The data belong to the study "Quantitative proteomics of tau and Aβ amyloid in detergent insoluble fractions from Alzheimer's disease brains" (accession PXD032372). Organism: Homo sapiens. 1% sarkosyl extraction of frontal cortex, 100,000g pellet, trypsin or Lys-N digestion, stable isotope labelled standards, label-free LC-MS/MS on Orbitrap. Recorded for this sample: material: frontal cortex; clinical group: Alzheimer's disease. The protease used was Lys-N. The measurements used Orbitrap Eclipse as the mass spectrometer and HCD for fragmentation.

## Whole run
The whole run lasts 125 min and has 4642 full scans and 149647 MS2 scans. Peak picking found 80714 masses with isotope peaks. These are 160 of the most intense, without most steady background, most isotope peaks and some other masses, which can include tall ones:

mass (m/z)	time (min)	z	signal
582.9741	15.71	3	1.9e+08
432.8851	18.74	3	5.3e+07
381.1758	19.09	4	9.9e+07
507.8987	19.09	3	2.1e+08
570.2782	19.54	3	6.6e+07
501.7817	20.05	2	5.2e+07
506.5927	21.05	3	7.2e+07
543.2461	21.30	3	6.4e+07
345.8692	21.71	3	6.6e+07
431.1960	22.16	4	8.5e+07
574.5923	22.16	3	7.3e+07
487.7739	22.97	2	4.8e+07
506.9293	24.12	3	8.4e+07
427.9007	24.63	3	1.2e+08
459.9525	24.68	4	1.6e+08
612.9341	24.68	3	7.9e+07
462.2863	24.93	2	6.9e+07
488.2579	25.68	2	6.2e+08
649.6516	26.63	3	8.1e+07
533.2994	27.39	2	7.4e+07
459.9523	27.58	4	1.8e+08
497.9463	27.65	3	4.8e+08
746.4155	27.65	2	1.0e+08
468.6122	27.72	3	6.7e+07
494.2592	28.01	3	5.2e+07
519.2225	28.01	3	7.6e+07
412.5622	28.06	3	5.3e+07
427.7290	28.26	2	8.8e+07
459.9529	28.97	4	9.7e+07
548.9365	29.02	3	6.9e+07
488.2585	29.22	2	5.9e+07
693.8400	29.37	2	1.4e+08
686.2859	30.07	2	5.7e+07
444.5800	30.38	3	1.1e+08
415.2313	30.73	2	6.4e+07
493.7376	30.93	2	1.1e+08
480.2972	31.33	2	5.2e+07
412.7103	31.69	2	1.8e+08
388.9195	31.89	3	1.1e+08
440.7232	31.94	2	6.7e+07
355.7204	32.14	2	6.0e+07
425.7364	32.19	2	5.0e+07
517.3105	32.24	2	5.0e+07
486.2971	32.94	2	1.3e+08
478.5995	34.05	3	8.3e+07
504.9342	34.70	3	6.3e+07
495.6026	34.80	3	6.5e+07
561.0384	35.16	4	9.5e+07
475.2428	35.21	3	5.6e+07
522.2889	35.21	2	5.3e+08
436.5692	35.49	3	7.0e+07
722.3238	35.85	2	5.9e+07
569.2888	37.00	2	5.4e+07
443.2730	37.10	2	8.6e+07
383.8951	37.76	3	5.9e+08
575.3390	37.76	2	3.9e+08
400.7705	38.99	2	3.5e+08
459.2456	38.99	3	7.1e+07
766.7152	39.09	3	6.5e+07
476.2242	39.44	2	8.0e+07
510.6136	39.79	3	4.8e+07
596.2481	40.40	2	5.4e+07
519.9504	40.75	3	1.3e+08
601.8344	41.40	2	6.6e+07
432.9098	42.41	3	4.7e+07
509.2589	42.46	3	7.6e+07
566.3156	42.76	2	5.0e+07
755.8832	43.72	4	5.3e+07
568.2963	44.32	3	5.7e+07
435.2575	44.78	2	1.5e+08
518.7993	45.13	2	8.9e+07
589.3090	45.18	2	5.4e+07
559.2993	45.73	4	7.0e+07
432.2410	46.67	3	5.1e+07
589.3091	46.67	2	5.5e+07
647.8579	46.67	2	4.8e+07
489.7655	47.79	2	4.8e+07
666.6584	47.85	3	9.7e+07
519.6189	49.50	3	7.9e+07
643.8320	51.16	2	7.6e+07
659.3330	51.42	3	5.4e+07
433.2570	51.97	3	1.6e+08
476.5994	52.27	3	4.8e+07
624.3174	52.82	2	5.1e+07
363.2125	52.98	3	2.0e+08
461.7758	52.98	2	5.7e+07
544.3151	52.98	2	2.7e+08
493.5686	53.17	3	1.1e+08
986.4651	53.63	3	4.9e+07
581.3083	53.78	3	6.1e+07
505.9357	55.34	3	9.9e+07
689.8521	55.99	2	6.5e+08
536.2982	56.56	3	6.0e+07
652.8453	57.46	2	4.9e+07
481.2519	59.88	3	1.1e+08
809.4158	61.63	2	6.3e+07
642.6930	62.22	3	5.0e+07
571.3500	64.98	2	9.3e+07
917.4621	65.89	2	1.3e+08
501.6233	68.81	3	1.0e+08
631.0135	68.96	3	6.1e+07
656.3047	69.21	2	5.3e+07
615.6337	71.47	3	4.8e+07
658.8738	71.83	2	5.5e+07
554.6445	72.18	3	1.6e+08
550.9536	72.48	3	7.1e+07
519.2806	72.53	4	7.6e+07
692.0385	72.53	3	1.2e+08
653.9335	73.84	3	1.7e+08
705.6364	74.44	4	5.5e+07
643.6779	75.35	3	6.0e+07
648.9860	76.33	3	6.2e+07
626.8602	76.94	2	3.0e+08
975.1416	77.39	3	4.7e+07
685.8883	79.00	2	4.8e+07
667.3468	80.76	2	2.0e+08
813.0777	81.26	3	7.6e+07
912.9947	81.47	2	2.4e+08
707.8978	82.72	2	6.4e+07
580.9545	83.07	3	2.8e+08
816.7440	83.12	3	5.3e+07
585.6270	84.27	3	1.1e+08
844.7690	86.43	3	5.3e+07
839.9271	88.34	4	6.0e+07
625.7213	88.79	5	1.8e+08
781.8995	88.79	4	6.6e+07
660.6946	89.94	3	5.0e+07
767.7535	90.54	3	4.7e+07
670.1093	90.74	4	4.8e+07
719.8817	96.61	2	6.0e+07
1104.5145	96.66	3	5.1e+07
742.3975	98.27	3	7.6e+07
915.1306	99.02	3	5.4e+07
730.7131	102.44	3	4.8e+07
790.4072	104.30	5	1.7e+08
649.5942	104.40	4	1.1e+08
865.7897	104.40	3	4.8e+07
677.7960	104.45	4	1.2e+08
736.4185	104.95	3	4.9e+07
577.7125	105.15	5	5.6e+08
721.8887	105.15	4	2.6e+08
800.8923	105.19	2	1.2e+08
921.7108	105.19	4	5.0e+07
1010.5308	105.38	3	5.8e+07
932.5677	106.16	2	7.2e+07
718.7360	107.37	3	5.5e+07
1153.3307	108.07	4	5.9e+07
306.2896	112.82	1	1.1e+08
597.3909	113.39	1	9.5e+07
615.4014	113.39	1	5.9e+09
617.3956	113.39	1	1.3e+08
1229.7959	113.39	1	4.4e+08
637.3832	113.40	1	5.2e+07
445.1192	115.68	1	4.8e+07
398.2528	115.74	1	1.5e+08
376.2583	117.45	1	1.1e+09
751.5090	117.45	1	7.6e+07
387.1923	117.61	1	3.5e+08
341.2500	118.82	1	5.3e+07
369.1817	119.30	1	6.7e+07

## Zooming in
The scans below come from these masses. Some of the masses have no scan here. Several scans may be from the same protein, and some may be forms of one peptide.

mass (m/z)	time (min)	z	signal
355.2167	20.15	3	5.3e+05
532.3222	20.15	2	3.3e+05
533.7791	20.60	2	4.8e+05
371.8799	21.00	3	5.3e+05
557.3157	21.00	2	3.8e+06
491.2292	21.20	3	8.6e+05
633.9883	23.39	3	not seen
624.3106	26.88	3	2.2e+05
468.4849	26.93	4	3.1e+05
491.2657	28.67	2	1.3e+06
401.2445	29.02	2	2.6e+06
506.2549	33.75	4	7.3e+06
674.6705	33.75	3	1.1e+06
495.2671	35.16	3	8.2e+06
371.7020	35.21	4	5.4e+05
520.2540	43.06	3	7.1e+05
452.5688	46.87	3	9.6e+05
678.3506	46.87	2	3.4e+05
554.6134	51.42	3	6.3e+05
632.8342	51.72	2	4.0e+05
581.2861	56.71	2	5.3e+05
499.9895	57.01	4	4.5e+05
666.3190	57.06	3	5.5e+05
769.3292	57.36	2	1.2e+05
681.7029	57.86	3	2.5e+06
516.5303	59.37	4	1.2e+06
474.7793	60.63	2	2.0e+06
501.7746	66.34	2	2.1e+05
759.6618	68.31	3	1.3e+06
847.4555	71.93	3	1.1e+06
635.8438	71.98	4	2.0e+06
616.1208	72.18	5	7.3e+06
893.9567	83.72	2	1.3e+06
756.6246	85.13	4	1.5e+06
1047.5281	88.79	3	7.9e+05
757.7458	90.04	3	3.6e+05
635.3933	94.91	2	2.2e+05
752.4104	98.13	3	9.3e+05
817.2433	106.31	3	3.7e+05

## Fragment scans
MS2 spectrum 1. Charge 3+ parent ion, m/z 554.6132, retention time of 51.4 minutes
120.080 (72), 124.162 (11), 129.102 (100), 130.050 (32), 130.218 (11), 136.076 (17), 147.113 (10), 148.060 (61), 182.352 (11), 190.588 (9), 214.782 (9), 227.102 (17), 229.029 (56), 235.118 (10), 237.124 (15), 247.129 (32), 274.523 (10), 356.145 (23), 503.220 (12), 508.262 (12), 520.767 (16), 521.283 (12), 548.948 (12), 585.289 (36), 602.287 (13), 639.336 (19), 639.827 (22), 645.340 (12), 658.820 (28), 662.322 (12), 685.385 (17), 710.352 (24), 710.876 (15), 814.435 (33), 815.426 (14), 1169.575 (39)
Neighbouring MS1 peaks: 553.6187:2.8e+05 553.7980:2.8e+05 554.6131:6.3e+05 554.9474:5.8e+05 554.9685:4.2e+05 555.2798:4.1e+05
ID: KKVEEAEPEEFVVE
P(correct): 99%
Runners-up: nothing close
Protein: Chromobox protein homolog 3 (CBX3, Q13185)
Fragment matches:
* 120.08 = imm F
* 129.10 = b2++
* 130.05 = y1-H2O
* 148.06 = y1
* 227.10 = internal-EP
* 247.13 = y2
* 356.15 = internal-EPE
* 520.77 = b9++
* 548.95 = prec-NH3+++
* 585.29 = b10++
* 602.29 = internal-PEEFV
* 658.82 = b11++
* 685.39 = b6
* 814.44 = b7
* 1169.58 = b10

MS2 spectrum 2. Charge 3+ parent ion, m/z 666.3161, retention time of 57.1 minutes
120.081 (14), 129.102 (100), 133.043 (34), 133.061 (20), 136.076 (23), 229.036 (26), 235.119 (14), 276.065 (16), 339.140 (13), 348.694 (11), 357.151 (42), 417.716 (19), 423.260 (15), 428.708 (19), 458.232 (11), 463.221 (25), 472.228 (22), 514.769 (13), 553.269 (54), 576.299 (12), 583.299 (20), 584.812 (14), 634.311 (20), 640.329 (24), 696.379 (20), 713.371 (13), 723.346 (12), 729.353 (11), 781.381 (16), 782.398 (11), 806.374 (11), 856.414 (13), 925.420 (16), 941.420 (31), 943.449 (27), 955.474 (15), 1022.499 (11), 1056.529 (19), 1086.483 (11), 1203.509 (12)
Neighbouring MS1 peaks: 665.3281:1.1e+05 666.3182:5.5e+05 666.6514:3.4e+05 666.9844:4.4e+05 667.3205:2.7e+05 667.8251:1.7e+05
ID: KGYPHLC(cam)SIC(cam)DLPVHSN
P(correct): 99%
Runners-up: nothing close
Protein: Matrin-3 (MATR3, P43243)
Fragment matches:
* 133.04 = imm C(cam)
* 133.06 = y1
* 136.08 = imm Y
* 235.12 = internal-PH
* 276.07 = internal-C(cam)D
* 339.14 = y3-H2O
* 348.69 = b6++
* 357.15 = y3
* 428.71 = b7++
* 463.22 = b8-H2O++
* 472.23 = b8++
* 553.27 = y5
* 583.30 = b5
* 696.38 = b6
* 781.38 = y7
* 856.41 = b7
* 925.42 = b8-H2O
* 941.42 = y8
* 943.45 = b8
* 1056.53 = b9

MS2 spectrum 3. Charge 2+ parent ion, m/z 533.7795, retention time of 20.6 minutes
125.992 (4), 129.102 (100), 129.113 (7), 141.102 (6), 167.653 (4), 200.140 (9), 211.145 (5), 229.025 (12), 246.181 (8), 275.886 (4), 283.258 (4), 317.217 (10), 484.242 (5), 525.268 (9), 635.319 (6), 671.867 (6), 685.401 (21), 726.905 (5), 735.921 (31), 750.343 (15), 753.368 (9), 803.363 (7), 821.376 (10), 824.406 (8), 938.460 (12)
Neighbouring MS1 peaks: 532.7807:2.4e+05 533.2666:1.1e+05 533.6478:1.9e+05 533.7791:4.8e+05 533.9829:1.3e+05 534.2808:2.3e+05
ID: KNAGTYDAKV
P(correct): 99%
Runners-up: nothing close
Protein: Tubulin polymerization-promoting protein family member 3 (TPPP3, Q9BW30)
Fragment matches:
* 246.18 = y2
* 317.22 = y3
* 525.27 = prec-NH3++
* 635.32 = b6
* 750.34 = b7
* 753.37 = y7
* 803.36 = b8-H2O
* 821.38 = b8
* 824.41 = y8
* 938.46 = y9

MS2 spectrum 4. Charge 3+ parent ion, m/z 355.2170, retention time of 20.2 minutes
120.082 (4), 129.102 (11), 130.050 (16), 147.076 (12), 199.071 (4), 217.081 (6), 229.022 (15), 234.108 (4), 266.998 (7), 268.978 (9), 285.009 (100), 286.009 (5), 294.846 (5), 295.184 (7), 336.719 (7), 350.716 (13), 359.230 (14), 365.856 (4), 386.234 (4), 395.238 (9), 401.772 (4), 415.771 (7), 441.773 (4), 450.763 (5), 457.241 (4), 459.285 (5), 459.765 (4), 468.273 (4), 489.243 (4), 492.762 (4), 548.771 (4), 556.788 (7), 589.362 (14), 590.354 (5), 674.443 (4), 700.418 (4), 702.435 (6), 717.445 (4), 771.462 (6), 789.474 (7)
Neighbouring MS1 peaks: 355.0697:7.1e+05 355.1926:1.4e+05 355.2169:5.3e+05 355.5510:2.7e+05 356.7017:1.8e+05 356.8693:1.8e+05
ID: KPVRVHLSQ
P(correct): 99%
Runners-up: nothing close
Protein: Matrin-3 (MATR3, P43243)
Fragment matches:
* 130.05 = y1-NH3
* 147.08 = y1
* 217.08 = y2-NH3
* 234.11 = y2
* 350.72 = b6-NH3++
* 359.23 = b6++
* 415.77 = b7++
* 459.29 = b8++
* 459.77 = y8-NH3++
* 468.27 = y8++
* 700.42 = b6-NH3
* 702.44 = internal-PVRVHL
* 717.45 = b6

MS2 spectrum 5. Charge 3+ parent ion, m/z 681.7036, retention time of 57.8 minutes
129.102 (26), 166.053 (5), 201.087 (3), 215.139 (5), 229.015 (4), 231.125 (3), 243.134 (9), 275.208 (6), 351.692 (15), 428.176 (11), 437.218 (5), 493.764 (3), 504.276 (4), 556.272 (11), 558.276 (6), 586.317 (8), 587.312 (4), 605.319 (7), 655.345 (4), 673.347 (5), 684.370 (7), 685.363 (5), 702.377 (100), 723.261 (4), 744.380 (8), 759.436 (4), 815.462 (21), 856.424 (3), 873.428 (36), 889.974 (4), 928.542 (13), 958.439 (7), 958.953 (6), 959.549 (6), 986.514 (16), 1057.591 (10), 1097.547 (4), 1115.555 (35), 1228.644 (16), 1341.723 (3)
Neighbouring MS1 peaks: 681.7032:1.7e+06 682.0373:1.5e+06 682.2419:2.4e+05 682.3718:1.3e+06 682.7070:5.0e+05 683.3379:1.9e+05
ID: KESQISAEIELLPTNDKK
P(correct): 99%
Runners-up: nothing close
Protein: AP-2 complex subunit mu (AP2M1, Q96CW1)
Fragment matches:
* 129.10 = y1-H2O
* 201.09 = internal-AE
* 215.14 = internal-EI-CO
* 243.13 = internal-EI
* 275.21 = y2
* 351.69 = y6++
* 428.18 = internal-PTND
* 437.22 = b8++
* 493.76 = b9++
* 504.28 = y4
* 556.27 = internal-PTNDK
* 558.28 = b10++
* 586.32 = b5
* 587.31 = y5-H2O
* 605.32 = y5
* 655.35 = b6-H2O
* 673.35 = b6
* 684.37 = y6-H2O
* 702.38 = y6
* 744.38 = b7
* 815.46 = y7
* 873.43 = b8
* 928.54 = y8
* 986.51 = b9
* 1057.59 = y9
* 1097.55 = b10-H2O
* 1115.56 = b10
* 1228.64 = b11
* 1341.72 = b12

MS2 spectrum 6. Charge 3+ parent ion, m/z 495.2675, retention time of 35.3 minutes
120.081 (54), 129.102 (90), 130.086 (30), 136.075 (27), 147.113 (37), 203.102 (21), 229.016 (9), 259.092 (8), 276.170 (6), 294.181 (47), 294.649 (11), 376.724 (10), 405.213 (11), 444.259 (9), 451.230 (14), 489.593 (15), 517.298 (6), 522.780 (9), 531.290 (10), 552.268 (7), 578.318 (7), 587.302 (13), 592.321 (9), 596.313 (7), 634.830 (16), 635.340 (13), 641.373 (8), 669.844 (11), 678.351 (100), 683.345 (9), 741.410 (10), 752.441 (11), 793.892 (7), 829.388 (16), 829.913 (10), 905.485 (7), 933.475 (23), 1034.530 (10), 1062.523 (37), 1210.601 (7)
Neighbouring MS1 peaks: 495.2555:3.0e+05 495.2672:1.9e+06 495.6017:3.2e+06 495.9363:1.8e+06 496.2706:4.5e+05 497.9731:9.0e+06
ID: KSARVINYEEFK
P(correct): 99%
Runners-up: nothing close
Protein: Tubulin polymerization-promoting protein family member 3 (TPPP3, Q9BW30)
Fragment matches:
* 120.08 = imm F
* 129.10 = y1-H2O
* 130.09 = y1-NH3
* 136.08 = imm Y
* 147.11 = y1
* 259.09 = internal-EE
* 276.17 = y2-H2O
* 294.18 = y2
* 376.72 = b7-NH3++
* 405.21 = y3-H2O
* 489.59 = prec-NH3+++
* 522.78 = b9-NH3++
* 531.29 = b9++
* 552.27 = y4
* 587.30 = b10-NH3++
* 634.83 = y10++
* 669.84 = y11-NH3++
* 678.35 = y11++
* 752.44 = b7-NH3

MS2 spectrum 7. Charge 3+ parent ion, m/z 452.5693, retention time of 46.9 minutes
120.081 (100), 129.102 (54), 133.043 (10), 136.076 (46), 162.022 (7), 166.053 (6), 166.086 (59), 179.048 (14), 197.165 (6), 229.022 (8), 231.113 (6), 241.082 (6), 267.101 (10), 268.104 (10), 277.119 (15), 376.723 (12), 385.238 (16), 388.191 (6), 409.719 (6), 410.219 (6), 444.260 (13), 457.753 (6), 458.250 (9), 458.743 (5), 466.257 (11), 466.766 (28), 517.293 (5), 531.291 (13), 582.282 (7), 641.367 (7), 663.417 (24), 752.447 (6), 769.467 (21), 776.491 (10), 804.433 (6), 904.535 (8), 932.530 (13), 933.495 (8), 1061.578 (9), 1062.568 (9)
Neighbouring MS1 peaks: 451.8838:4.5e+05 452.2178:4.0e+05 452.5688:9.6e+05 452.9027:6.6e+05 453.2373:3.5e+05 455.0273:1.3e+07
ID: KSARVINYEEF
P(correct): 90%
Runners-up: nothing close
Protein: Tubulin polymerization-promoting protein family member 3 (TPPP3, Q9BW30)
Fragment matches:
* 120.08 = imm F
* 136.08 = imm Y
* 166.09 = y1
* 277.12 = y2-H2O
* 376.72 = b7-NH3++
* 385.24 = b7++
* 466.77 = b8++
* 531.29 = b9++
* 752.45 = b7-NH3
* 769.47 = b7
* 904.54 = a8
* 932.53 = b8
* 1061.58 = b9

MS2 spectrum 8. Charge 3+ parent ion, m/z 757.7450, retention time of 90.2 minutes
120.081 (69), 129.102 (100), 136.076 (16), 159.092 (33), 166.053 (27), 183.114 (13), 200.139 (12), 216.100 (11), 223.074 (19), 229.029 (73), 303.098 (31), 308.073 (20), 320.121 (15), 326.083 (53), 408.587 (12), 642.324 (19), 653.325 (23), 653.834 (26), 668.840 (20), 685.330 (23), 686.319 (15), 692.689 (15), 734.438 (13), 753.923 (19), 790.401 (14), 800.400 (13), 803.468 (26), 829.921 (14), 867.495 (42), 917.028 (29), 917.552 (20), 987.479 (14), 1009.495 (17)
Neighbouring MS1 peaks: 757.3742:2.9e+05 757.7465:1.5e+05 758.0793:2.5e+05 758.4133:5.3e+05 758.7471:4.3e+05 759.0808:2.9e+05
ID: KIEVRIPTPLNTSGVQVIC(cam)M(ox)
P(correct): 90%
Runners-up: nothing close
Protein: AP-2 complex subunit mu (AP2M1, Q96CW1)
Fragment matches:
* 166.05 = y1
* 308.07 = y2-H2O
* 326.08 = y2
* 803.47 = b15++
* 867.50 = b16++
* 917.03 = b17++

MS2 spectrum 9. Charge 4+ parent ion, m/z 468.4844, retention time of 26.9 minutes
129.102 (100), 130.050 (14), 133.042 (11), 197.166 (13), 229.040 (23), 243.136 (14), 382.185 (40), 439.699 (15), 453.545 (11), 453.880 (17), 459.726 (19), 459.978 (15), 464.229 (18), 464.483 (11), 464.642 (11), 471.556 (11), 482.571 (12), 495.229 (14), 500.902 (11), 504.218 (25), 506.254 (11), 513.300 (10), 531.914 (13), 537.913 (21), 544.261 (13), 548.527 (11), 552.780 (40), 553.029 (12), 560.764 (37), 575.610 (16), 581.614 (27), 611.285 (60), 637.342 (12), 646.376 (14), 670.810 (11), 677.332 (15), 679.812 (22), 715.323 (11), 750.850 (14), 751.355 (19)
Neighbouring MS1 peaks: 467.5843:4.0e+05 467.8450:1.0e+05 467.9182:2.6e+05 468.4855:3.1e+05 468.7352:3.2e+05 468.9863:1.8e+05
ID: KLEAAHTLEDC(cam)ASRNR
P(correct): 99%
Runners-up: nothing close
Protein: Kinesin light chain 2 (KLC2, Q9H0B6)
Fragment matches:
* 133.04 = imm C(cam)
* 382.19 = y6++
* 439.70 = y7++
* 453.55 = y11+++
* 453.88 = y11+++ iso1
* 464.23 = prec-NH3++++
* 464.48 = prec-NH3++++ iso1
* 500.90 = y13+++
* 504.22 = y8++
* 513.30 = b5
* 560.76 = y9++
* 581.61 = y15+++
* 611.29 = y10++
* 670.81 = y11-H2O++
* 679.81 = y11++
* 715.32 = y12++
* 750.85 = y13++
* 751.36 = y13++ iso1

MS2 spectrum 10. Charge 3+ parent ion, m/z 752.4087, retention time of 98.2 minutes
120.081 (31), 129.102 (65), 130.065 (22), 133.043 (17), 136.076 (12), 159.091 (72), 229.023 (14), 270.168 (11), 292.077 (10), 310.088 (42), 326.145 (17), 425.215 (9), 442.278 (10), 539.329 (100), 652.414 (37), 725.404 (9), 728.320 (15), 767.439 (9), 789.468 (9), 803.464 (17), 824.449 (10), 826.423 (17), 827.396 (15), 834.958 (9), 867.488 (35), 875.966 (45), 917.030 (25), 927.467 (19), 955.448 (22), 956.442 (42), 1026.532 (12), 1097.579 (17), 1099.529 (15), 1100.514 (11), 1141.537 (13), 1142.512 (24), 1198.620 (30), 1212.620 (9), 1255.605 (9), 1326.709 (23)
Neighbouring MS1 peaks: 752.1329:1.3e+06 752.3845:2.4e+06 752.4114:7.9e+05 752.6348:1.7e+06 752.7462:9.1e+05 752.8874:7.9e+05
Against scan 8, this peptide measures about 16.01 Da lighter. Shared peaks include that scan's b15++, b16++ and b17++.
ID: KIEVRIPTPLNTSGVQVIC(cam)M
P(correct): 60%
Runners-up: nothing close
Protein: AP-2 complex subunit mu (AP2M1, Q96CW1), if the peptide is right
Fragment matches:
* 133.04 = imm C(cam)
* 292.08 = y2-H2O
* 310.09 = y2
* 803.46 = b15++
* 867.49 = b16++
* 917.03 = b17++

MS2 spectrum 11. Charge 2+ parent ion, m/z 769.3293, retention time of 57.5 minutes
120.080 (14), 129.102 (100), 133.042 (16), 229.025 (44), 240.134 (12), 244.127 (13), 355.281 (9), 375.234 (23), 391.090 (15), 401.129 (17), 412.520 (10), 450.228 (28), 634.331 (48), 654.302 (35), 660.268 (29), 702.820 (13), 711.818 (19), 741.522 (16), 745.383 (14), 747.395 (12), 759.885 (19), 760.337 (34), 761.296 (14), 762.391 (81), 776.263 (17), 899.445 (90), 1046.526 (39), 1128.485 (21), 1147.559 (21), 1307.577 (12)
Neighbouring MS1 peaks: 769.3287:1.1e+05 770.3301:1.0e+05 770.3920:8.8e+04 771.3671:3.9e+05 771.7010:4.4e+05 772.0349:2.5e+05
ID: DDC(cam)TFHQC(cam)VRLS
P(correct): 99%
Runners-up: nothing close
Protein: AP-2 complex subunit mu (AP2M1, Q96CW1)
Fragment matches:
* 120.08 = imm F
* 133.04 = imm C(cam)
* 375.23 = y3
* 391.09 = b3
* 450.23 = y7++
* 634.33 = y5
* 654.30 = y10++
* 660.27 = b10++
* 702.82 = y11-H2O++
* 711.82 = y11++
* 760.34 = prec-H2O++
* 762.39 = y6
* 776.26 = b6
* 899.45 = y7
* 1046.53 = y8
* 1147.56 = y9
* 1307.58 = y10

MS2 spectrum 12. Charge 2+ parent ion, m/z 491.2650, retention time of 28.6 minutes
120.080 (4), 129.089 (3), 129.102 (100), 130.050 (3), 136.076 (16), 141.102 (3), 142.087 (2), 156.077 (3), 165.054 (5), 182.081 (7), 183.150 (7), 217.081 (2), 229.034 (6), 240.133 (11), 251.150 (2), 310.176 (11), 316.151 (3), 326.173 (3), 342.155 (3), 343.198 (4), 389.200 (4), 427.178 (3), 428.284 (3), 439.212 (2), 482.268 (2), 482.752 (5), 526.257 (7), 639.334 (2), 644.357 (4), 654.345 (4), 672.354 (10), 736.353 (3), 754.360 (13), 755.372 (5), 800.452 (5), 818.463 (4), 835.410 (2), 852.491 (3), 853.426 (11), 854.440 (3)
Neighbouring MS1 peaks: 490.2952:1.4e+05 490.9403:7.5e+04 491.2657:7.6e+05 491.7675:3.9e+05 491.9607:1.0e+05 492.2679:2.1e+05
ID: KVDLSEKY
P(correct): 99%
Runners-up: nothing close
Protein: Matrin-3 (MATR3, P43243)
Fragment matches:
* 136.08 = imm Y
* 182.08 = y1
* 310.18 = y2
* 316.15 = internal-DLS
* 326.17 = b3-NH3
* 343.20 = b3
* 439.21 = y3
* 482.75 = prec-NH3++
* 526.26 = y4
* 639.33 = y5
* 644.36 = a6
* 654.35 = b6-H2O
* 672.35 = b6
* 736.35 = y6-H2O
* 754.36 = y6
* 800.45 = b7
* 835.41 = y7-H2O
* 853.43 = y7

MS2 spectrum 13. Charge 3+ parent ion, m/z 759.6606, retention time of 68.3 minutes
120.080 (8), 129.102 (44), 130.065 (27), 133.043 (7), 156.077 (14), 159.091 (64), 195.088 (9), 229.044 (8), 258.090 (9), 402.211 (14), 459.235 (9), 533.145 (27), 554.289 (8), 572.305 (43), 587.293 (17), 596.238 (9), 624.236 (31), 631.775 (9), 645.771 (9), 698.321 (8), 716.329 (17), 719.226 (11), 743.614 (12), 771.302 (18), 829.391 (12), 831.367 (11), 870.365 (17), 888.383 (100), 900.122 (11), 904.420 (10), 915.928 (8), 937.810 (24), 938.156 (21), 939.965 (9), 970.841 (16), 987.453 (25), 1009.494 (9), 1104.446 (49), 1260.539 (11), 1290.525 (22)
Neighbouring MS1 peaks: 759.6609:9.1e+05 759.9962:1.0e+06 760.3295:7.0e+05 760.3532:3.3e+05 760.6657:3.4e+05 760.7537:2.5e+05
ID: KVGTGEPC(cam)C(cam)DWVGDEGAGHFV
P(correct): 99%
Runners-up: nothing close
Protein: 6-phosphogluconate dehydrogenase, decarboxylating (PGD, P52209)
Fragment matches:
* 120.08 = imm F
* 133.04 = imm C(cam)
* 159.09 = imm W
* 195.09 = internal-GH
* 258.09 = internal-PC(cam)
* 402.21 = y3
* 459.24 = y4
* 533.15 = internal-PC(cam)C(cam)D
* 554.29 = b6-H2O
* 572.31 = b6
* 587.29 = y6
* 645.77 = b11++
* 698.32 = y7-H2O
* 716.33 = y7
* 719.23 = internal-PC(cam)C(cam)DW
* 829.39 = b8
* 831.37 = y8
* 870.37 = y9-H2O
* 888.38 = y9
* 987.45 = y10
* 1104.45 = b10
* 1290.53 = b11

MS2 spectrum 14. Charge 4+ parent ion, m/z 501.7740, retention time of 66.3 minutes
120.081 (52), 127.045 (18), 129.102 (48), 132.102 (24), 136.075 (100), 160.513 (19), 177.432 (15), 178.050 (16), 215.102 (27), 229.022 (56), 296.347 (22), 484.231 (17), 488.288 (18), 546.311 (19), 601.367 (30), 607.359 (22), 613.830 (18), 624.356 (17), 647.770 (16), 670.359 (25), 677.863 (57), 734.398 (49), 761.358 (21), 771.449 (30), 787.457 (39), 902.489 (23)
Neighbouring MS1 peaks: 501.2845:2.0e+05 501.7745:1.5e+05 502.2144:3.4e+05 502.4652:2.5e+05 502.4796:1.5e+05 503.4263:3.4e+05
ID: KRLEQKGAEADQIIEYL
P(correct): 90%
Runners-up: nothing close
Protein: Aminoacyl tRNA synthase complex-interacting multifunctional protein 1 (AIMP1, Q12904)
Fragment matches:
* 132.10 = y1
* 136.08 = imm Y
* 613.83 = b11++
* 677.86 = b12++
* 734.40 = b13++

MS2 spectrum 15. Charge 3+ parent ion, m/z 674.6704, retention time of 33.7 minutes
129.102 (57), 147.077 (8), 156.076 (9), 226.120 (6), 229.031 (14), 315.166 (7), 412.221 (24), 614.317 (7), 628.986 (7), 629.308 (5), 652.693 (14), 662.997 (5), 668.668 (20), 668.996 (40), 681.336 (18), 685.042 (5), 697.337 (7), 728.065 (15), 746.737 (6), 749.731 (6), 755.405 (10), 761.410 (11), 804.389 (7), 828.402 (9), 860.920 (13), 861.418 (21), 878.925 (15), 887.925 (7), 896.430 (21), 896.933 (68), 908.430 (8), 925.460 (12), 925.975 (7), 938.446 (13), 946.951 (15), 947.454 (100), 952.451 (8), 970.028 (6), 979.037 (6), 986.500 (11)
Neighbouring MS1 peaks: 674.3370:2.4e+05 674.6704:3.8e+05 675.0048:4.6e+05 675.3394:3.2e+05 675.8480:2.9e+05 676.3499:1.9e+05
ID: KTGGAVDRLTDTSRYTGSH
P(correct): 90%
Runners-up: nothing close
Protein: Tubulin polymerization-promoting protein family member 3 (TPPP3, Q9BW30)
Fragment matches:
* 156.08 = y1
* 315.17 = b7++
* 668.67 = prec-H2O+++
* 669.00 = prec-NH3+++
* 697.34 = y12++
* 804.39 = y14++
* 887.93 = y17-H2O++
* 896.93 = y17++
* 908.43 = y8
* 925.46 = b18-NH3++
* 938.45 = y18-H2O++
* 947.45 = y18++

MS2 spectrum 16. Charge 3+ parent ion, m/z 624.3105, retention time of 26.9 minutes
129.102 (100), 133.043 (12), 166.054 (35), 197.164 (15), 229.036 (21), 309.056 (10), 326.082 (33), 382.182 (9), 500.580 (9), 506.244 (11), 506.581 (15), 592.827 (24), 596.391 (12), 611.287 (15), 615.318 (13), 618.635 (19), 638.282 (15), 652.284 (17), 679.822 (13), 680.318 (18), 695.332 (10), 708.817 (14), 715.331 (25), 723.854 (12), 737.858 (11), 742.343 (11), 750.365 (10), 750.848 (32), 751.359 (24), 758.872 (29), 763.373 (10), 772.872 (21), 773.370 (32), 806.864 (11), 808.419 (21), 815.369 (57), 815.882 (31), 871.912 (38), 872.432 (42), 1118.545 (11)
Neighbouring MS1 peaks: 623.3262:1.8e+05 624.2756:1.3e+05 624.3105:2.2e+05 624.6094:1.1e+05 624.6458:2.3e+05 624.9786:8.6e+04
Same neutral mass as scan 9, at another charge and at about the same time. Shared peaks include scan 9's y6++, y10++, y11++, y12++ and y13++.
ID: KLEAAHTLEDC(cam)ASRNR
P(correct): 90%
Runners-up: nothing close
Protein: Kinesin light chain 2 (KLC2, Q9H0B6)
Fragment matches:
* 133.04 = imm C(cam)
* 382.18 = y6++
* 611.29 = y10++
* 618.64 = prec-NH3+++
* 679.82 = y11++
* 680.32 = y11++ iso1
* 715.33 = y12++
* 742.34 = y13-NH3++
* 750.85 = y13++
* 763.37 = y6
* 806.86 = y14-NH3++
* 815.37 = y14++
* 871.91 = y15++

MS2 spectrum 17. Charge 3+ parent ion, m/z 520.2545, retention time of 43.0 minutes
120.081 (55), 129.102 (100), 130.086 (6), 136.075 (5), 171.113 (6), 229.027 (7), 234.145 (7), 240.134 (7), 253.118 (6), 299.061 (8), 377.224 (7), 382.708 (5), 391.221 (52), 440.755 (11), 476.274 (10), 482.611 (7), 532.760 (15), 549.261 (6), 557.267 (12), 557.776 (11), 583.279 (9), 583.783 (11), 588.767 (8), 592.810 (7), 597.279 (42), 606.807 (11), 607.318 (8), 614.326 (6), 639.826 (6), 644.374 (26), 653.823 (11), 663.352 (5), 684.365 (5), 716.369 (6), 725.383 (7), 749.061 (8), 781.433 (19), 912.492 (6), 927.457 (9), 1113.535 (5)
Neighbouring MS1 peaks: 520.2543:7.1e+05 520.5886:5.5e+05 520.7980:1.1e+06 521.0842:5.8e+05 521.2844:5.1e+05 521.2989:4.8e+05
ID: KQQGLEENHELFS
P(correct): 90%
Runners-up: nothing close
Protein: a variant or close relative of Gamma-adducin (ADD3, Q9UEY8)
Fragment matches:
* 120.08 = b2-H2O++
* 240.13 = b2-NH3
* 253.12 = y2
* 532.76 = b9++
* 588.77 = b10-NH3++
* 597.28 = b10++
* 653.82 = b11++
* 684.37 = b6
* 927.46 = b8

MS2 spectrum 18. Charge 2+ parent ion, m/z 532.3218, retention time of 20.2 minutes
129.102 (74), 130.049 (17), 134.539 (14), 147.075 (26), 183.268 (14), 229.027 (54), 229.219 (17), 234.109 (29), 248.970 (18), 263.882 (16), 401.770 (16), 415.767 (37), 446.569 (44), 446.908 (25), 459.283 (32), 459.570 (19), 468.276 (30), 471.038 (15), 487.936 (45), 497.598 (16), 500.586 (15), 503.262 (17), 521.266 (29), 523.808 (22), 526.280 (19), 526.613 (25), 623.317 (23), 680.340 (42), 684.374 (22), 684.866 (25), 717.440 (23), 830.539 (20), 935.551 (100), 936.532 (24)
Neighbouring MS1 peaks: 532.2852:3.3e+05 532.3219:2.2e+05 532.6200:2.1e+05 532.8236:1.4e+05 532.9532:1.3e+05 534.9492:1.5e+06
Same neutral mass as scan 4, in a different charge state and at about the same time. Recurring here: that scan's b6, b7++, b8++, y1, y2 and y8++.
ID: KPVRVHLSQ
P(correct): 95%
Runners-up: nothing close
Protein: Matrin-3 (MATR3, P43243)
Fragment matches:
* 130.05 = y1-NH3
* 147.08 = y1
* 234.11 = y2
* 415.77 = b7++
* 459.28 = b8++
* 468.28 = y8++
* 523.81 = prec-NH3++
* 717.44 = b6
* 830.54 = b7
* 935.55 = y8

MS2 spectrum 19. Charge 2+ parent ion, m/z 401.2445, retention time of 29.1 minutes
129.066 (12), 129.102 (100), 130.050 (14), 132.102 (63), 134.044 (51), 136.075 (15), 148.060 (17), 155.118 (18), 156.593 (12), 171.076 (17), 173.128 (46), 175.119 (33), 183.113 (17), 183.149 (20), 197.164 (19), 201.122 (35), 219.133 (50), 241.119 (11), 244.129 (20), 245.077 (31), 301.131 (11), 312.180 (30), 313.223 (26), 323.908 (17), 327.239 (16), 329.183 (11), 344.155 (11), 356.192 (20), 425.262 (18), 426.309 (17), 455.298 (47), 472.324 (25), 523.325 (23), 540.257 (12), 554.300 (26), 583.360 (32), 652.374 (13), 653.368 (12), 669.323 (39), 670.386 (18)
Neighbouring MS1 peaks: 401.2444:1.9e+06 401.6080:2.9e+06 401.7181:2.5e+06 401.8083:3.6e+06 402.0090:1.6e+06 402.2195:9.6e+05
ID: KVVGAQSL
P(correct): 80%
Runners-up: nothing close
Protein: 6-phosphogluconate dehydrogenase, decarboxylating (PGD, P52209), if the peptide is right
Fragment matches:
* 132.10 = y1
* 201.12 = y2-H2O
* 219.13 = y2
* 327.24 = b3
* 329.18 = y3-H2O
* 344.16 = internal-GAQS
* 356.19 = internal-VGAQ
* 455.30 = b5
* 583.36 = b6
* 652.37 = b7-H2O
* 653.37 = b7-NH3
* 670.39 = b7

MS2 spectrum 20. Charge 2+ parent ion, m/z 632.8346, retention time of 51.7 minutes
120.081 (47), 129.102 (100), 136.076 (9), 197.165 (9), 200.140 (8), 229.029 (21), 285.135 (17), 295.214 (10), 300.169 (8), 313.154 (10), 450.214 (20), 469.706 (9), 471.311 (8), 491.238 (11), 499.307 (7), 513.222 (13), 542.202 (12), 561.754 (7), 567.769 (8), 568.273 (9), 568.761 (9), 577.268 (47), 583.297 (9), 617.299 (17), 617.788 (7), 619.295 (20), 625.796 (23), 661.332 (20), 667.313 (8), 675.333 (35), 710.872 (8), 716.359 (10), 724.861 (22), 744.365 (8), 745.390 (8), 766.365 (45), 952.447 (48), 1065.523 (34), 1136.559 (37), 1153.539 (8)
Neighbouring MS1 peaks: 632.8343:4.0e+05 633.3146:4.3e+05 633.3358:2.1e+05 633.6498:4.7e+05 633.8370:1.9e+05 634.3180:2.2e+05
ID: KALWFQGRC(cam)V
P(correct): 99%
Runners-up: nothing close
Protein: Matrin-3 (MATR3, P43243)
Fragment matches:
* 120.08 = imm F
* 200.14 = b2
* 295.21 = b3-H2O
* 491.24 = y4
* 499.31 = b4
* 619.30 = y5
* 766.37 = y6
* 952.45 = y7
* 1065.52 = y8
* 1136.56 = y9

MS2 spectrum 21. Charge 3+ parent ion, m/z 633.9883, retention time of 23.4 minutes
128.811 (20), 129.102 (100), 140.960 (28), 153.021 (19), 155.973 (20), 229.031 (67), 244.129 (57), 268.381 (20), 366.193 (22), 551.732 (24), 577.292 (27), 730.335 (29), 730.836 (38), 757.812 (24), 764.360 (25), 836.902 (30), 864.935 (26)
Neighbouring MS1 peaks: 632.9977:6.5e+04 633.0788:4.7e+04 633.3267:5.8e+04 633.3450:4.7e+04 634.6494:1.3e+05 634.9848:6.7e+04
ID: KVNVPEESRNGETSPRT
P(correct): 90%
Runners-up: nothing close
Protein: Gamma-adducin (ADD3, Q9UEY8)
Fragment matches:
* 577.29 = b10++
* 730.34 = y13++
* 730.84 = y13++ iso1
* 764.36 = b14++
* 836.90 = y15++

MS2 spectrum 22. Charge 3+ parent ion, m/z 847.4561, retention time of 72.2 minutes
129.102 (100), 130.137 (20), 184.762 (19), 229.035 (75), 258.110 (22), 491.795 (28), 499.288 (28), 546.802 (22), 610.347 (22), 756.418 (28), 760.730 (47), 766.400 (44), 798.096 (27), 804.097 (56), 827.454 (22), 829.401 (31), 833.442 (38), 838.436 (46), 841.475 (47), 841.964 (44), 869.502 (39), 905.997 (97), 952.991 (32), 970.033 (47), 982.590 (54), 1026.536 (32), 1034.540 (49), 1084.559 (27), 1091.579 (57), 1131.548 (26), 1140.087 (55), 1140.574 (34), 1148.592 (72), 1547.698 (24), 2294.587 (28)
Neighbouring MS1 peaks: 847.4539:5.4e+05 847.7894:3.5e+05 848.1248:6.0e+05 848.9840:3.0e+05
ID: KEQIKELIEKNSQLEQENNLL
P(correct): 99%
Runners-up: nothing close
Protein: TSC22 domain family protein 1 (TSC22D1, Q15714)
Fragment matches:
* 491.80 = b8++
* 499.29 = b4
* 610.35 = b5-NH3
* 756.42 = b6
* 841.48 = b14++
* 869.50 = b7
* 906.00 = b15++
* 970.03 = b16++
* 982.59 = b8
* 1034.54 = b17++
* 1091.58 = b18++
* 1140.09 = b19-NH3++
* 1148.59 = b19++

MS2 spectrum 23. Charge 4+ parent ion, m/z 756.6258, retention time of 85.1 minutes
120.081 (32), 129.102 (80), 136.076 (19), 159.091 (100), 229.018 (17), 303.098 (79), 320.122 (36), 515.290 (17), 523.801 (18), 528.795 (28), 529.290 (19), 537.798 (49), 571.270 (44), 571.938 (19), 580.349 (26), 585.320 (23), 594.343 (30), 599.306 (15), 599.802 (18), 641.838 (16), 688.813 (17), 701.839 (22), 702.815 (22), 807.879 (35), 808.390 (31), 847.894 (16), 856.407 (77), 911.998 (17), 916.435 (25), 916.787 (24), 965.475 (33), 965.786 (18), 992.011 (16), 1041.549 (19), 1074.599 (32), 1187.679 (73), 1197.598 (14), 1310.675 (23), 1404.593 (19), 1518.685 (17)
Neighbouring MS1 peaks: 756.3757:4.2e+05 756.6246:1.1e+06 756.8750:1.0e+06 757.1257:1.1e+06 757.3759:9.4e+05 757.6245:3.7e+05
ID: KFDSERSISFIPPDGEFELMRYRTT picked at isotope +2
P(correct): 60%
Runners-up: nothing close
Protein: AP-2 complex subunit mu (AP2M1, Q96CW1), if the peptide is right
Fragment matches:
* 120.08 = imm F
* 136.08 = imm Y
* 571.27 = y14+++
* 599.31 = b10++
* 599.80 = y9-H2O++
* 701.84 = y11++
* 807.88 = y13++
* 847.89 = y14-NH3++
* 856.41 = y14++
* 1197.60 = b10
* 1310.68 = b11

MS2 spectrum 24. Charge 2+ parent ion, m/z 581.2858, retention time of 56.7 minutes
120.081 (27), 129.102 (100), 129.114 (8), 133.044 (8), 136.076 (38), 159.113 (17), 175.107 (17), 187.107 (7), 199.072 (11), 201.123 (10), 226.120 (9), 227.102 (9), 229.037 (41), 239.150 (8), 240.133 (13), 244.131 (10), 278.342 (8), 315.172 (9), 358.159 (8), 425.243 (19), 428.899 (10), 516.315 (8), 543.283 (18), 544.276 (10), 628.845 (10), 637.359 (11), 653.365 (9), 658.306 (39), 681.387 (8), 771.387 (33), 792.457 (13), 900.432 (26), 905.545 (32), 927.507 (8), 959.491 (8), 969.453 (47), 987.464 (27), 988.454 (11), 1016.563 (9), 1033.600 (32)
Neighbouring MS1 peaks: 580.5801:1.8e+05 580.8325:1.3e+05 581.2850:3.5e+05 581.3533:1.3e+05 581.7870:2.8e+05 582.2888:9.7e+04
ID: KDAVEDLESVG
P(correct): 99%
Runners-up: nothing close
Protein: Dermcidin (DCD, P81605), a common contaminant
Fragment matches:
* 175.11 = y2
* 226.12 = b2-H2O
* 227.10 = b2-NH3
* 244.13 = b2
* 315.17 = b3
* 358.16 = internal-EDL
* 543.28 = b5
* 658.31 = b6
* 771.39 = b7
* 900.43 = b8
* 969.45 = b9-H2O
* 987.46 = b9
Looks chimeric with: KQLYLERVL/2 at m/z 581.35, with y4 516.32, y6 792.46, y7 905.55, y8 1033.60

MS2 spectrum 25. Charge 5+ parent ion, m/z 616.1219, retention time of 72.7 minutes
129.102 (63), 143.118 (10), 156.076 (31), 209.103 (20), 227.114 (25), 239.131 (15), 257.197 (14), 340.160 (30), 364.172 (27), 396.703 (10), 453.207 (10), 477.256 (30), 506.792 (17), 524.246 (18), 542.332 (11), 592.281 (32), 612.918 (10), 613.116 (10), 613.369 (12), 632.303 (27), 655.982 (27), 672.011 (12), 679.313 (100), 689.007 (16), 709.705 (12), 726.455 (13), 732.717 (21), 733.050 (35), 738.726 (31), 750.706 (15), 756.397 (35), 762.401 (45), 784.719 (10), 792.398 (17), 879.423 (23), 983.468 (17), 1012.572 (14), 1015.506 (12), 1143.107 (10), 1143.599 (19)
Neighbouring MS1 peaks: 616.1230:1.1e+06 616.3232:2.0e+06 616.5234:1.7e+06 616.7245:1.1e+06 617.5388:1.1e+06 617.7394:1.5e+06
ID: KRVTQILQSPAFREDLEC(cam)LIQEQM(ox)K
P(correct): 60%
Runners-up: nothing close
Protein: Gamma-adducin (ADD3, Q9UEY8), if the peptide is right
Fragment matches:
* 129.10 = y1-H2O
* 340.16 = y5++
* 396.70 = y6++
* 524.25 = y8-H2O++
* 613.37 = b5
* 679.31 = y5
* 726.46 = b6
* 762.40 = b19+++
* 792.40 = y6
* 1143.11 = b19++
* 1143.60 = b19++ iso1

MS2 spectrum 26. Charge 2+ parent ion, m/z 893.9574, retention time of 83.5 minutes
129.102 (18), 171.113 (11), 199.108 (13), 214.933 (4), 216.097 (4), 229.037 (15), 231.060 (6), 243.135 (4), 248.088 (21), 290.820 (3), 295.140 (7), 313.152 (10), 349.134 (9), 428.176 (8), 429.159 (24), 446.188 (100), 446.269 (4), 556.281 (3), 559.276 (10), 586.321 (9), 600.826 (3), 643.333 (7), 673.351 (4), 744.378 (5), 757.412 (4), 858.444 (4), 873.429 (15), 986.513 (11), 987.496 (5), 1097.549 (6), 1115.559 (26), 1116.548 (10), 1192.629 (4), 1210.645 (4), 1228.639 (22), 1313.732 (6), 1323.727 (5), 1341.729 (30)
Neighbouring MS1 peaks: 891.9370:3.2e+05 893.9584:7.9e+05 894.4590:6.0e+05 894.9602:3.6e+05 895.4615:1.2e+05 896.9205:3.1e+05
Against scan 5, the neutral mass is about 256.19 Da lighter. The peaks in common include that scan's b5, b6, b8, b9, b10, b11 and b12. Moved by the same mass: scan 5's y4 to 248.09 (y2 here), y5 to 349.13 (y3 here), y6 to 446.19 (y4 here), y7 to 559.28 (y5 here).
ID: KESQISAEIELLPTND
P(correct): 99%
Runners-up: nothing close
Protein: AP-2 complex subunit mu (AP2M1, Q96CW1)
Fragment matches:
* 171.11 = internal-PT-CO
* 199.11 = internal-PT
* 216.10 = internal-SQ
* 231.06 = y2-NH3
* 243.14 = internal-EI
* 248.09 = y2
* 295.14 = internal-PTN-H2O
* 313.15 = internal-PTN
* 349.13 = y3
* 428.18 = y4-H2O
* 429.16 = y4-NH3
* 446.19 = y4
* 559.28 = y5
* 586.32 = b5
* 673.35 = b6
* 873.43 = b8
* 986.51 = b9
* 1097.55 = b10-H2O
* 1115.56 = b10
* 1228.64 = b11
* 1313.73 = a12
* 1323.73 = b12-H2O
* 1341.73 = b12

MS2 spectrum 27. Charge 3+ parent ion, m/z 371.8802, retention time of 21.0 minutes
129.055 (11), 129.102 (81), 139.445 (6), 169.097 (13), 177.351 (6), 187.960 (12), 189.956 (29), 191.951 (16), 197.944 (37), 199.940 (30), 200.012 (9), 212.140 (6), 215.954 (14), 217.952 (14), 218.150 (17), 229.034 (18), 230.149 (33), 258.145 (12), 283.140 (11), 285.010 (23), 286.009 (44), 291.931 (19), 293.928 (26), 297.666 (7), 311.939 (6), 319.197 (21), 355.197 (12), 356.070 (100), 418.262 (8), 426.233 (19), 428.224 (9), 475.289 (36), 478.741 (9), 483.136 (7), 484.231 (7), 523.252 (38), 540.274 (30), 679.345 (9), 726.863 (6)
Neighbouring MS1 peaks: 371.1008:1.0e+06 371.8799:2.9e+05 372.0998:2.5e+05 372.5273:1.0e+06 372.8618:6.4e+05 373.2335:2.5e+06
ID: KEPANVGVTKA
P(correct): 99%
Runners-up: nothing close
Protein: Tubulin polymerization-promoting protein family member 3 (TPPP3, Q9BW30)
Fragment matches:
* 169.10 = b3-H2O++
* 218.15 = y2
* 230.15 = a2
* 258.15 = b2
* 283.14 = internal-PAN
* 319.20 = y3
* 355.20 = b3
* 418.26 = y4
* 426.23 = b4
* 475.29 = y5
* 523.25 = b5-NH3
* 540.27 = b5
* 679.35 = b7-NH3

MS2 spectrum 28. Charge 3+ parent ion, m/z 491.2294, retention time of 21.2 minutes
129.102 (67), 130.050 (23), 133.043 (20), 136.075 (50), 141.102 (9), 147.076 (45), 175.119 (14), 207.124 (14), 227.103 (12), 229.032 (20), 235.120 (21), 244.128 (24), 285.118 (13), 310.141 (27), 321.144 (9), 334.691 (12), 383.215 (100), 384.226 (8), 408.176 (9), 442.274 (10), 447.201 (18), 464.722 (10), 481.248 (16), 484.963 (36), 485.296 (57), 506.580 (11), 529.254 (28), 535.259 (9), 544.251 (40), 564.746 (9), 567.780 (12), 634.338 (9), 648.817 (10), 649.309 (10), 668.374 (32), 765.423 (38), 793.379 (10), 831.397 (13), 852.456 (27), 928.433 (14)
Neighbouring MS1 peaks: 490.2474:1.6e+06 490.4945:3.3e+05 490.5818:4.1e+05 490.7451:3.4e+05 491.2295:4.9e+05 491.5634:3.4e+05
ID: KNTHC(cam)SSLPHYQ
P(correct): 99%
Runners-up: nothing close
Protein: Matrin-3 (MATR3, P43243)
Fragment matches:
* 130.05 = y1-NH3
* 133.04 = imm C(cam)
* 136.08 = imm Y
* 147.08 = y1
* 310.14 = y2
* 321.14 = b5++
* 408.18 = b7++
* 447.20 = y3
* 464.72 = b8++
* 481.25 = b4
* 544.25 = y4
* 564.75 = y9++
* 831.40 = y7
* 928.43 = b8

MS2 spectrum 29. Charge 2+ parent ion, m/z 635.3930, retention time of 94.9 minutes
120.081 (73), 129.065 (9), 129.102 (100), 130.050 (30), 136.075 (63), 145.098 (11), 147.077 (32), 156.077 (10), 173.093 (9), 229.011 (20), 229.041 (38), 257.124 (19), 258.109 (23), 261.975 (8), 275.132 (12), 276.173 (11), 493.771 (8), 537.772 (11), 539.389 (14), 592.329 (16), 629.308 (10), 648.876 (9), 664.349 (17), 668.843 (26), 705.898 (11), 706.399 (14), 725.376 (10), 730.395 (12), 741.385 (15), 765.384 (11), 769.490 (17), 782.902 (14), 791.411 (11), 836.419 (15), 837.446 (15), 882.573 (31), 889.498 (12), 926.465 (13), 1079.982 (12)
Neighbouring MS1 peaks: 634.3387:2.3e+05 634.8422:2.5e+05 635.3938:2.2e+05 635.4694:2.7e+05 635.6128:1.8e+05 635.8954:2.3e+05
ID: KLLAITELLQQ
P(correct): 99%
Runners-up: nothing close
Protein: Ras GTPase-activating protein 1 (RASA1, P20936)
Fragment matches:
* 129.07 = y1-H2O
* 130.05 = y1-NH3
* 147.08 = y1
* 257.12 = y2-H2O
* 258.11 = y2-NH3
* 275.13 = y2
* 539.39 = b5
* 769.49 = b7
* 882.57 = b8

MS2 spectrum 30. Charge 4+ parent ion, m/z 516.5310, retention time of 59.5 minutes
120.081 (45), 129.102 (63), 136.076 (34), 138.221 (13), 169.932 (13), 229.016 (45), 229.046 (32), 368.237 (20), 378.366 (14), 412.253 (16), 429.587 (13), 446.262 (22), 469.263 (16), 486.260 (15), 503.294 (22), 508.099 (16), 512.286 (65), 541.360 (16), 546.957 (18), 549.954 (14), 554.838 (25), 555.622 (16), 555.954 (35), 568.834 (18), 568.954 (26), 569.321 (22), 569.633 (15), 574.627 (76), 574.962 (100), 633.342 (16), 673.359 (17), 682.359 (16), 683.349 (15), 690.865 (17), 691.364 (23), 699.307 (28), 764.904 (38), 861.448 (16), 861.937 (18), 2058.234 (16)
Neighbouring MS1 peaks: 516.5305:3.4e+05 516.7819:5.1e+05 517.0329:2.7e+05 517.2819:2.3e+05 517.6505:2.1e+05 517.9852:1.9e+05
ID: KKRGAPPSSNIEDFHGLLP
P(correct): 99%
Runners-up: nothing close
Protein: Matrin-3 (MATR3, P43243)
Fragment matches:
* 120.08 = imm F
* 129.10 = b2++
* 368.24 = b7++
* 446.26 = b9-H2O++
* 512.29 = b10++
* 541.36 = b5
* 555.62 = b15+++
* 568.83 = b11++
* 574.63 = b16+++
* 574.96 = b16+++ iso1
* 633.34 = b12++
* 682.36 = b13-NH3++
* 690.87 = b13++
* 691.36 = b13++ iso1
* 861.45 = b16++

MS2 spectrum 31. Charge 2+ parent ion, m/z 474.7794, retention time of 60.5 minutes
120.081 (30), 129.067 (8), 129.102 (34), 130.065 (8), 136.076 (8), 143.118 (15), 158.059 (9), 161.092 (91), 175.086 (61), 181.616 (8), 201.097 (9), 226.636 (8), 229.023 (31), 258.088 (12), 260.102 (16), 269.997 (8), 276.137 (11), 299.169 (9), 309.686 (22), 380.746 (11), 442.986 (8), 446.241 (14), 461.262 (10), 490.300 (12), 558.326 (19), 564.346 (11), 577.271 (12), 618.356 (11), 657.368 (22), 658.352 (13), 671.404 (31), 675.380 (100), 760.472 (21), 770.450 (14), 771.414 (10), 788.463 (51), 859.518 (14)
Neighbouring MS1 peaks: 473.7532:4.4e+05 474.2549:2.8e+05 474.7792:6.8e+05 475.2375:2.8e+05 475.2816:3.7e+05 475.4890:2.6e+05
ID: KTIFQGIAA
P(correct): 99%
Runners-up: nothing close
Protein: 6-phosphogluconate dehydrogenase, decarboxylating (PGD, P52209)
Fragment matches:
* 120.08 = imm F
* 161.09 = y2
* 299.17 = internal-QGI
* 309.69 = b5++
* 446.24 = internal-IFQG
* 490.30 = b4
* 618.36 = b5
* 657.37 = b6-H2O
* 658.35 = b6-NH3
* 675.38 = b6
* 760.47 = a7
* 770.45 = b7-H2O
* 788.46 = b7

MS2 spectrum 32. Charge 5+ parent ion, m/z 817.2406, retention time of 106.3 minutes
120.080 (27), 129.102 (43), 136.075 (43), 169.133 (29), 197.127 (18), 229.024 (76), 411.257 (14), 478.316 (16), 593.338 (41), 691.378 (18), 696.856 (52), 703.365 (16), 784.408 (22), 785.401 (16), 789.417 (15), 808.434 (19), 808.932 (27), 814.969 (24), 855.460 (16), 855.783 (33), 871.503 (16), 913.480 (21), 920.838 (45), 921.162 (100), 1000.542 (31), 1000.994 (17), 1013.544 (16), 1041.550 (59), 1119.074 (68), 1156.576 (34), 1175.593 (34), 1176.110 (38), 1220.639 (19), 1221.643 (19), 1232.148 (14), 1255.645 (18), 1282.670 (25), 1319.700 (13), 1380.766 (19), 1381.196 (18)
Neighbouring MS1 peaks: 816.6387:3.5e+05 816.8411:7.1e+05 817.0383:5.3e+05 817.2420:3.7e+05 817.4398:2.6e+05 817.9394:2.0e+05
ID: KWTAISALEYGVPVTLIGEAVFARC(cam)LSSLKDERIQAS picked at isotope +3
P(correct): 90%
Runners-up: nothing close
Protein: 6-phosphogluconate dehydrogenase, decarboxylating (PGD, P52209)
Fragment matches:
* 120.08 = imm F
* 136.08 = imm Y
* 169.13 = internal-VP-CO
* 197.13 = internal-VP
* 411.26 = internal-PVTL
* 703.37 = y6
* 808.93 = b15++
* 855.46 = y23+++
* 871.50 = b8
* 920.84 = y25+++
* 1000.54 = b9
* 1041.55 = y9-H2O
* 1119.07 = y20++
* 1175.59 = y21++
* 1220.64 = b11
* 1221.64 = b11 iso1
* 1232.15 = y22++
* 1255.65 = y35+++
* 1282.67 = y23++
* 1319.70 = b12
* 1380.77 = y25++

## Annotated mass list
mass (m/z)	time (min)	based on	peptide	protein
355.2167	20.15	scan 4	KPVRVHLSQ	MATR3
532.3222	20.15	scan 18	KPVRVHLSQ	MATR3
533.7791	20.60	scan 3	KNAGTYDAKV	TPPP3
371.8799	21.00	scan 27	KEPANVGVTKA	TPPP3
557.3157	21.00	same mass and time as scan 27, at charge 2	KEPANVGVTKA	TPPP3
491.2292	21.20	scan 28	KNTHC(cam)SSLPHYQ	MATR3
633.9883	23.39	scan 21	KVNVPEESRNGETSPRT	ADD3
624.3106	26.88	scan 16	KLEAAHTLEDC(cam)ASRNR	KLC2
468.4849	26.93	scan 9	KLEAAHTLEDC(cam)ASRNR	KLC2
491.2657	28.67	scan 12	KVDLSEKY	MATR3
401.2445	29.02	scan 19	KVVGAQSL (uncertain)	PGD, if the peptide is right
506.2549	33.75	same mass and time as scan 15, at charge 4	KTGGAVDRLTDTSRYTGSH	TPPP3
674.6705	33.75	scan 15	KTGGAVDRLTDTSRYTGSH	TPPP3
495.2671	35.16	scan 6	KSARVINYEEFK	TPPP3
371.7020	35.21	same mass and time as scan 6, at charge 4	KSARVINYEEFK	TPPP3
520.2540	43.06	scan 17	KQQGLEENHELFS	a variant or close relative of ADD3
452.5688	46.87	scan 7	KSARVINYEEF	TPPP3
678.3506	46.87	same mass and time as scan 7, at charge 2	KSARVINYEEF	TPPP3
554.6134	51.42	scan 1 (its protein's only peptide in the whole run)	KKVEEAEPEEFVVE	CBX3 (rests on one peptide)
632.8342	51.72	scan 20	KALWFQGRC(cam)V	MATR3
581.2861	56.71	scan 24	KDAVEDLESVG	DCD, a contaminant
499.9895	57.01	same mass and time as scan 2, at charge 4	KGYPHLC(cam)SIC(cam)DLPVHSN	MATR3
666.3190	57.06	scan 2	KGYPHLC(cam)SIC(cam)DLPVHSN	MATR3
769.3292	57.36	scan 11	DDC(cam)TFHQC(cam)VRLS	AP2M1
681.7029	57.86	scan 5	KESQISAEIELLPTNDKK	AP2M1
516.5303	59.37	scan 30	KKRGAPPSSNIEDFHGLLP	MATR3
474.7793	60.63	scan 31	KTIFQGIAA	PGD
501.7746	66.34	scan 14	KRLEQKGAEADQIIEYL	AIMP1
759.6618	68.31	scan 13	KVGTGEPC(cam)C(cam)DWVGDEGAGHFV	PGD
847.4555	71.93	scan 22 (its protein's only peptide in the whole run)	KEQIKELIEKNSQLEQENNLL	TSC22D1 (rests on one peptide)
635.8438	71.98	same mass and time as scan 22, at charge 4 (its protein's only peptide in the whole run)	KEQIKELIEKNSQLEQENNLL	TSC22D1 (rests on one peptide)
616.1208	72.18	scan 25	KRVTQILQSPAFREDLEC(cam)LIQEQM(ox)K (uncertain)	ADD3, if the peptide is right
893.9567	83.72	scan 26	KESQISAEIELLPTND	AP2M1
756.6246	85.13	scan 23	KFDSERSISFIPPDGEFELMRYRTT picked at isotope +2 (uncertain)	AP2M1, if the peptide is right
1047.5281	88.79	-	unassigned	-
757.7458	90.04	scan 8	KIEVRIPTPLNTSGVQVIC(cam)M(ox)	AP2M1
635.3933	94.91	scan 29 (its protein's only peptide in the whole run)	KLLAITELLQQ	RASA1 (rests on one peptide)
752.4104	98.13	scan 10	KIEVRIPTPLNTSGVQVIC(cam)M (uncertain)	AP2M1, if the peptide is right
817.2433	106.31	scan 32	KWTAISALEYGVPVTLIGEAVFARC(cam)LSSLKDERIQAS picked at isotope +3	PGD

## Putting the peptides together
- Scans 2, 4, 12, 18, 20, 28 and 30: 6 peptides of Matrin-3 (MATR3, P43243). These scans cover residues 268-303, 464-472, 555-572 and 817-828 of its 847 residues.
- Scans 3, 6, 7, 15 and 27: 5 peptides of Tubulin polymerization-promoting protein family member 3 (TPPP3, Q9BW30). These scans cover residues 65-76, 106-135 and 165-174 of its 176 residues.
- Scans 5, 8, 11 and 26: 4 peptides of AP-2 complex subunit mu (AP2M1, Q96CW1). These scans cover residues 244-255, 319-338 and 362-379 of its 435 residues. Scans 10 and 23 may belong here too.
- Scans 13, 31 and 32: 3 peptides of 6-phosphogluconate dehydrogenase, decarboxylating (PGD, P52209). These scans cover residues 154-183 and 265-301 of its 483 residues. Scan 19 may belong here too.
- Scans 17 and 21: 2 peptides of Gamma-adducin (ADD3, Q9UEY8) or of its close relatives. Scan 25 may belong here too.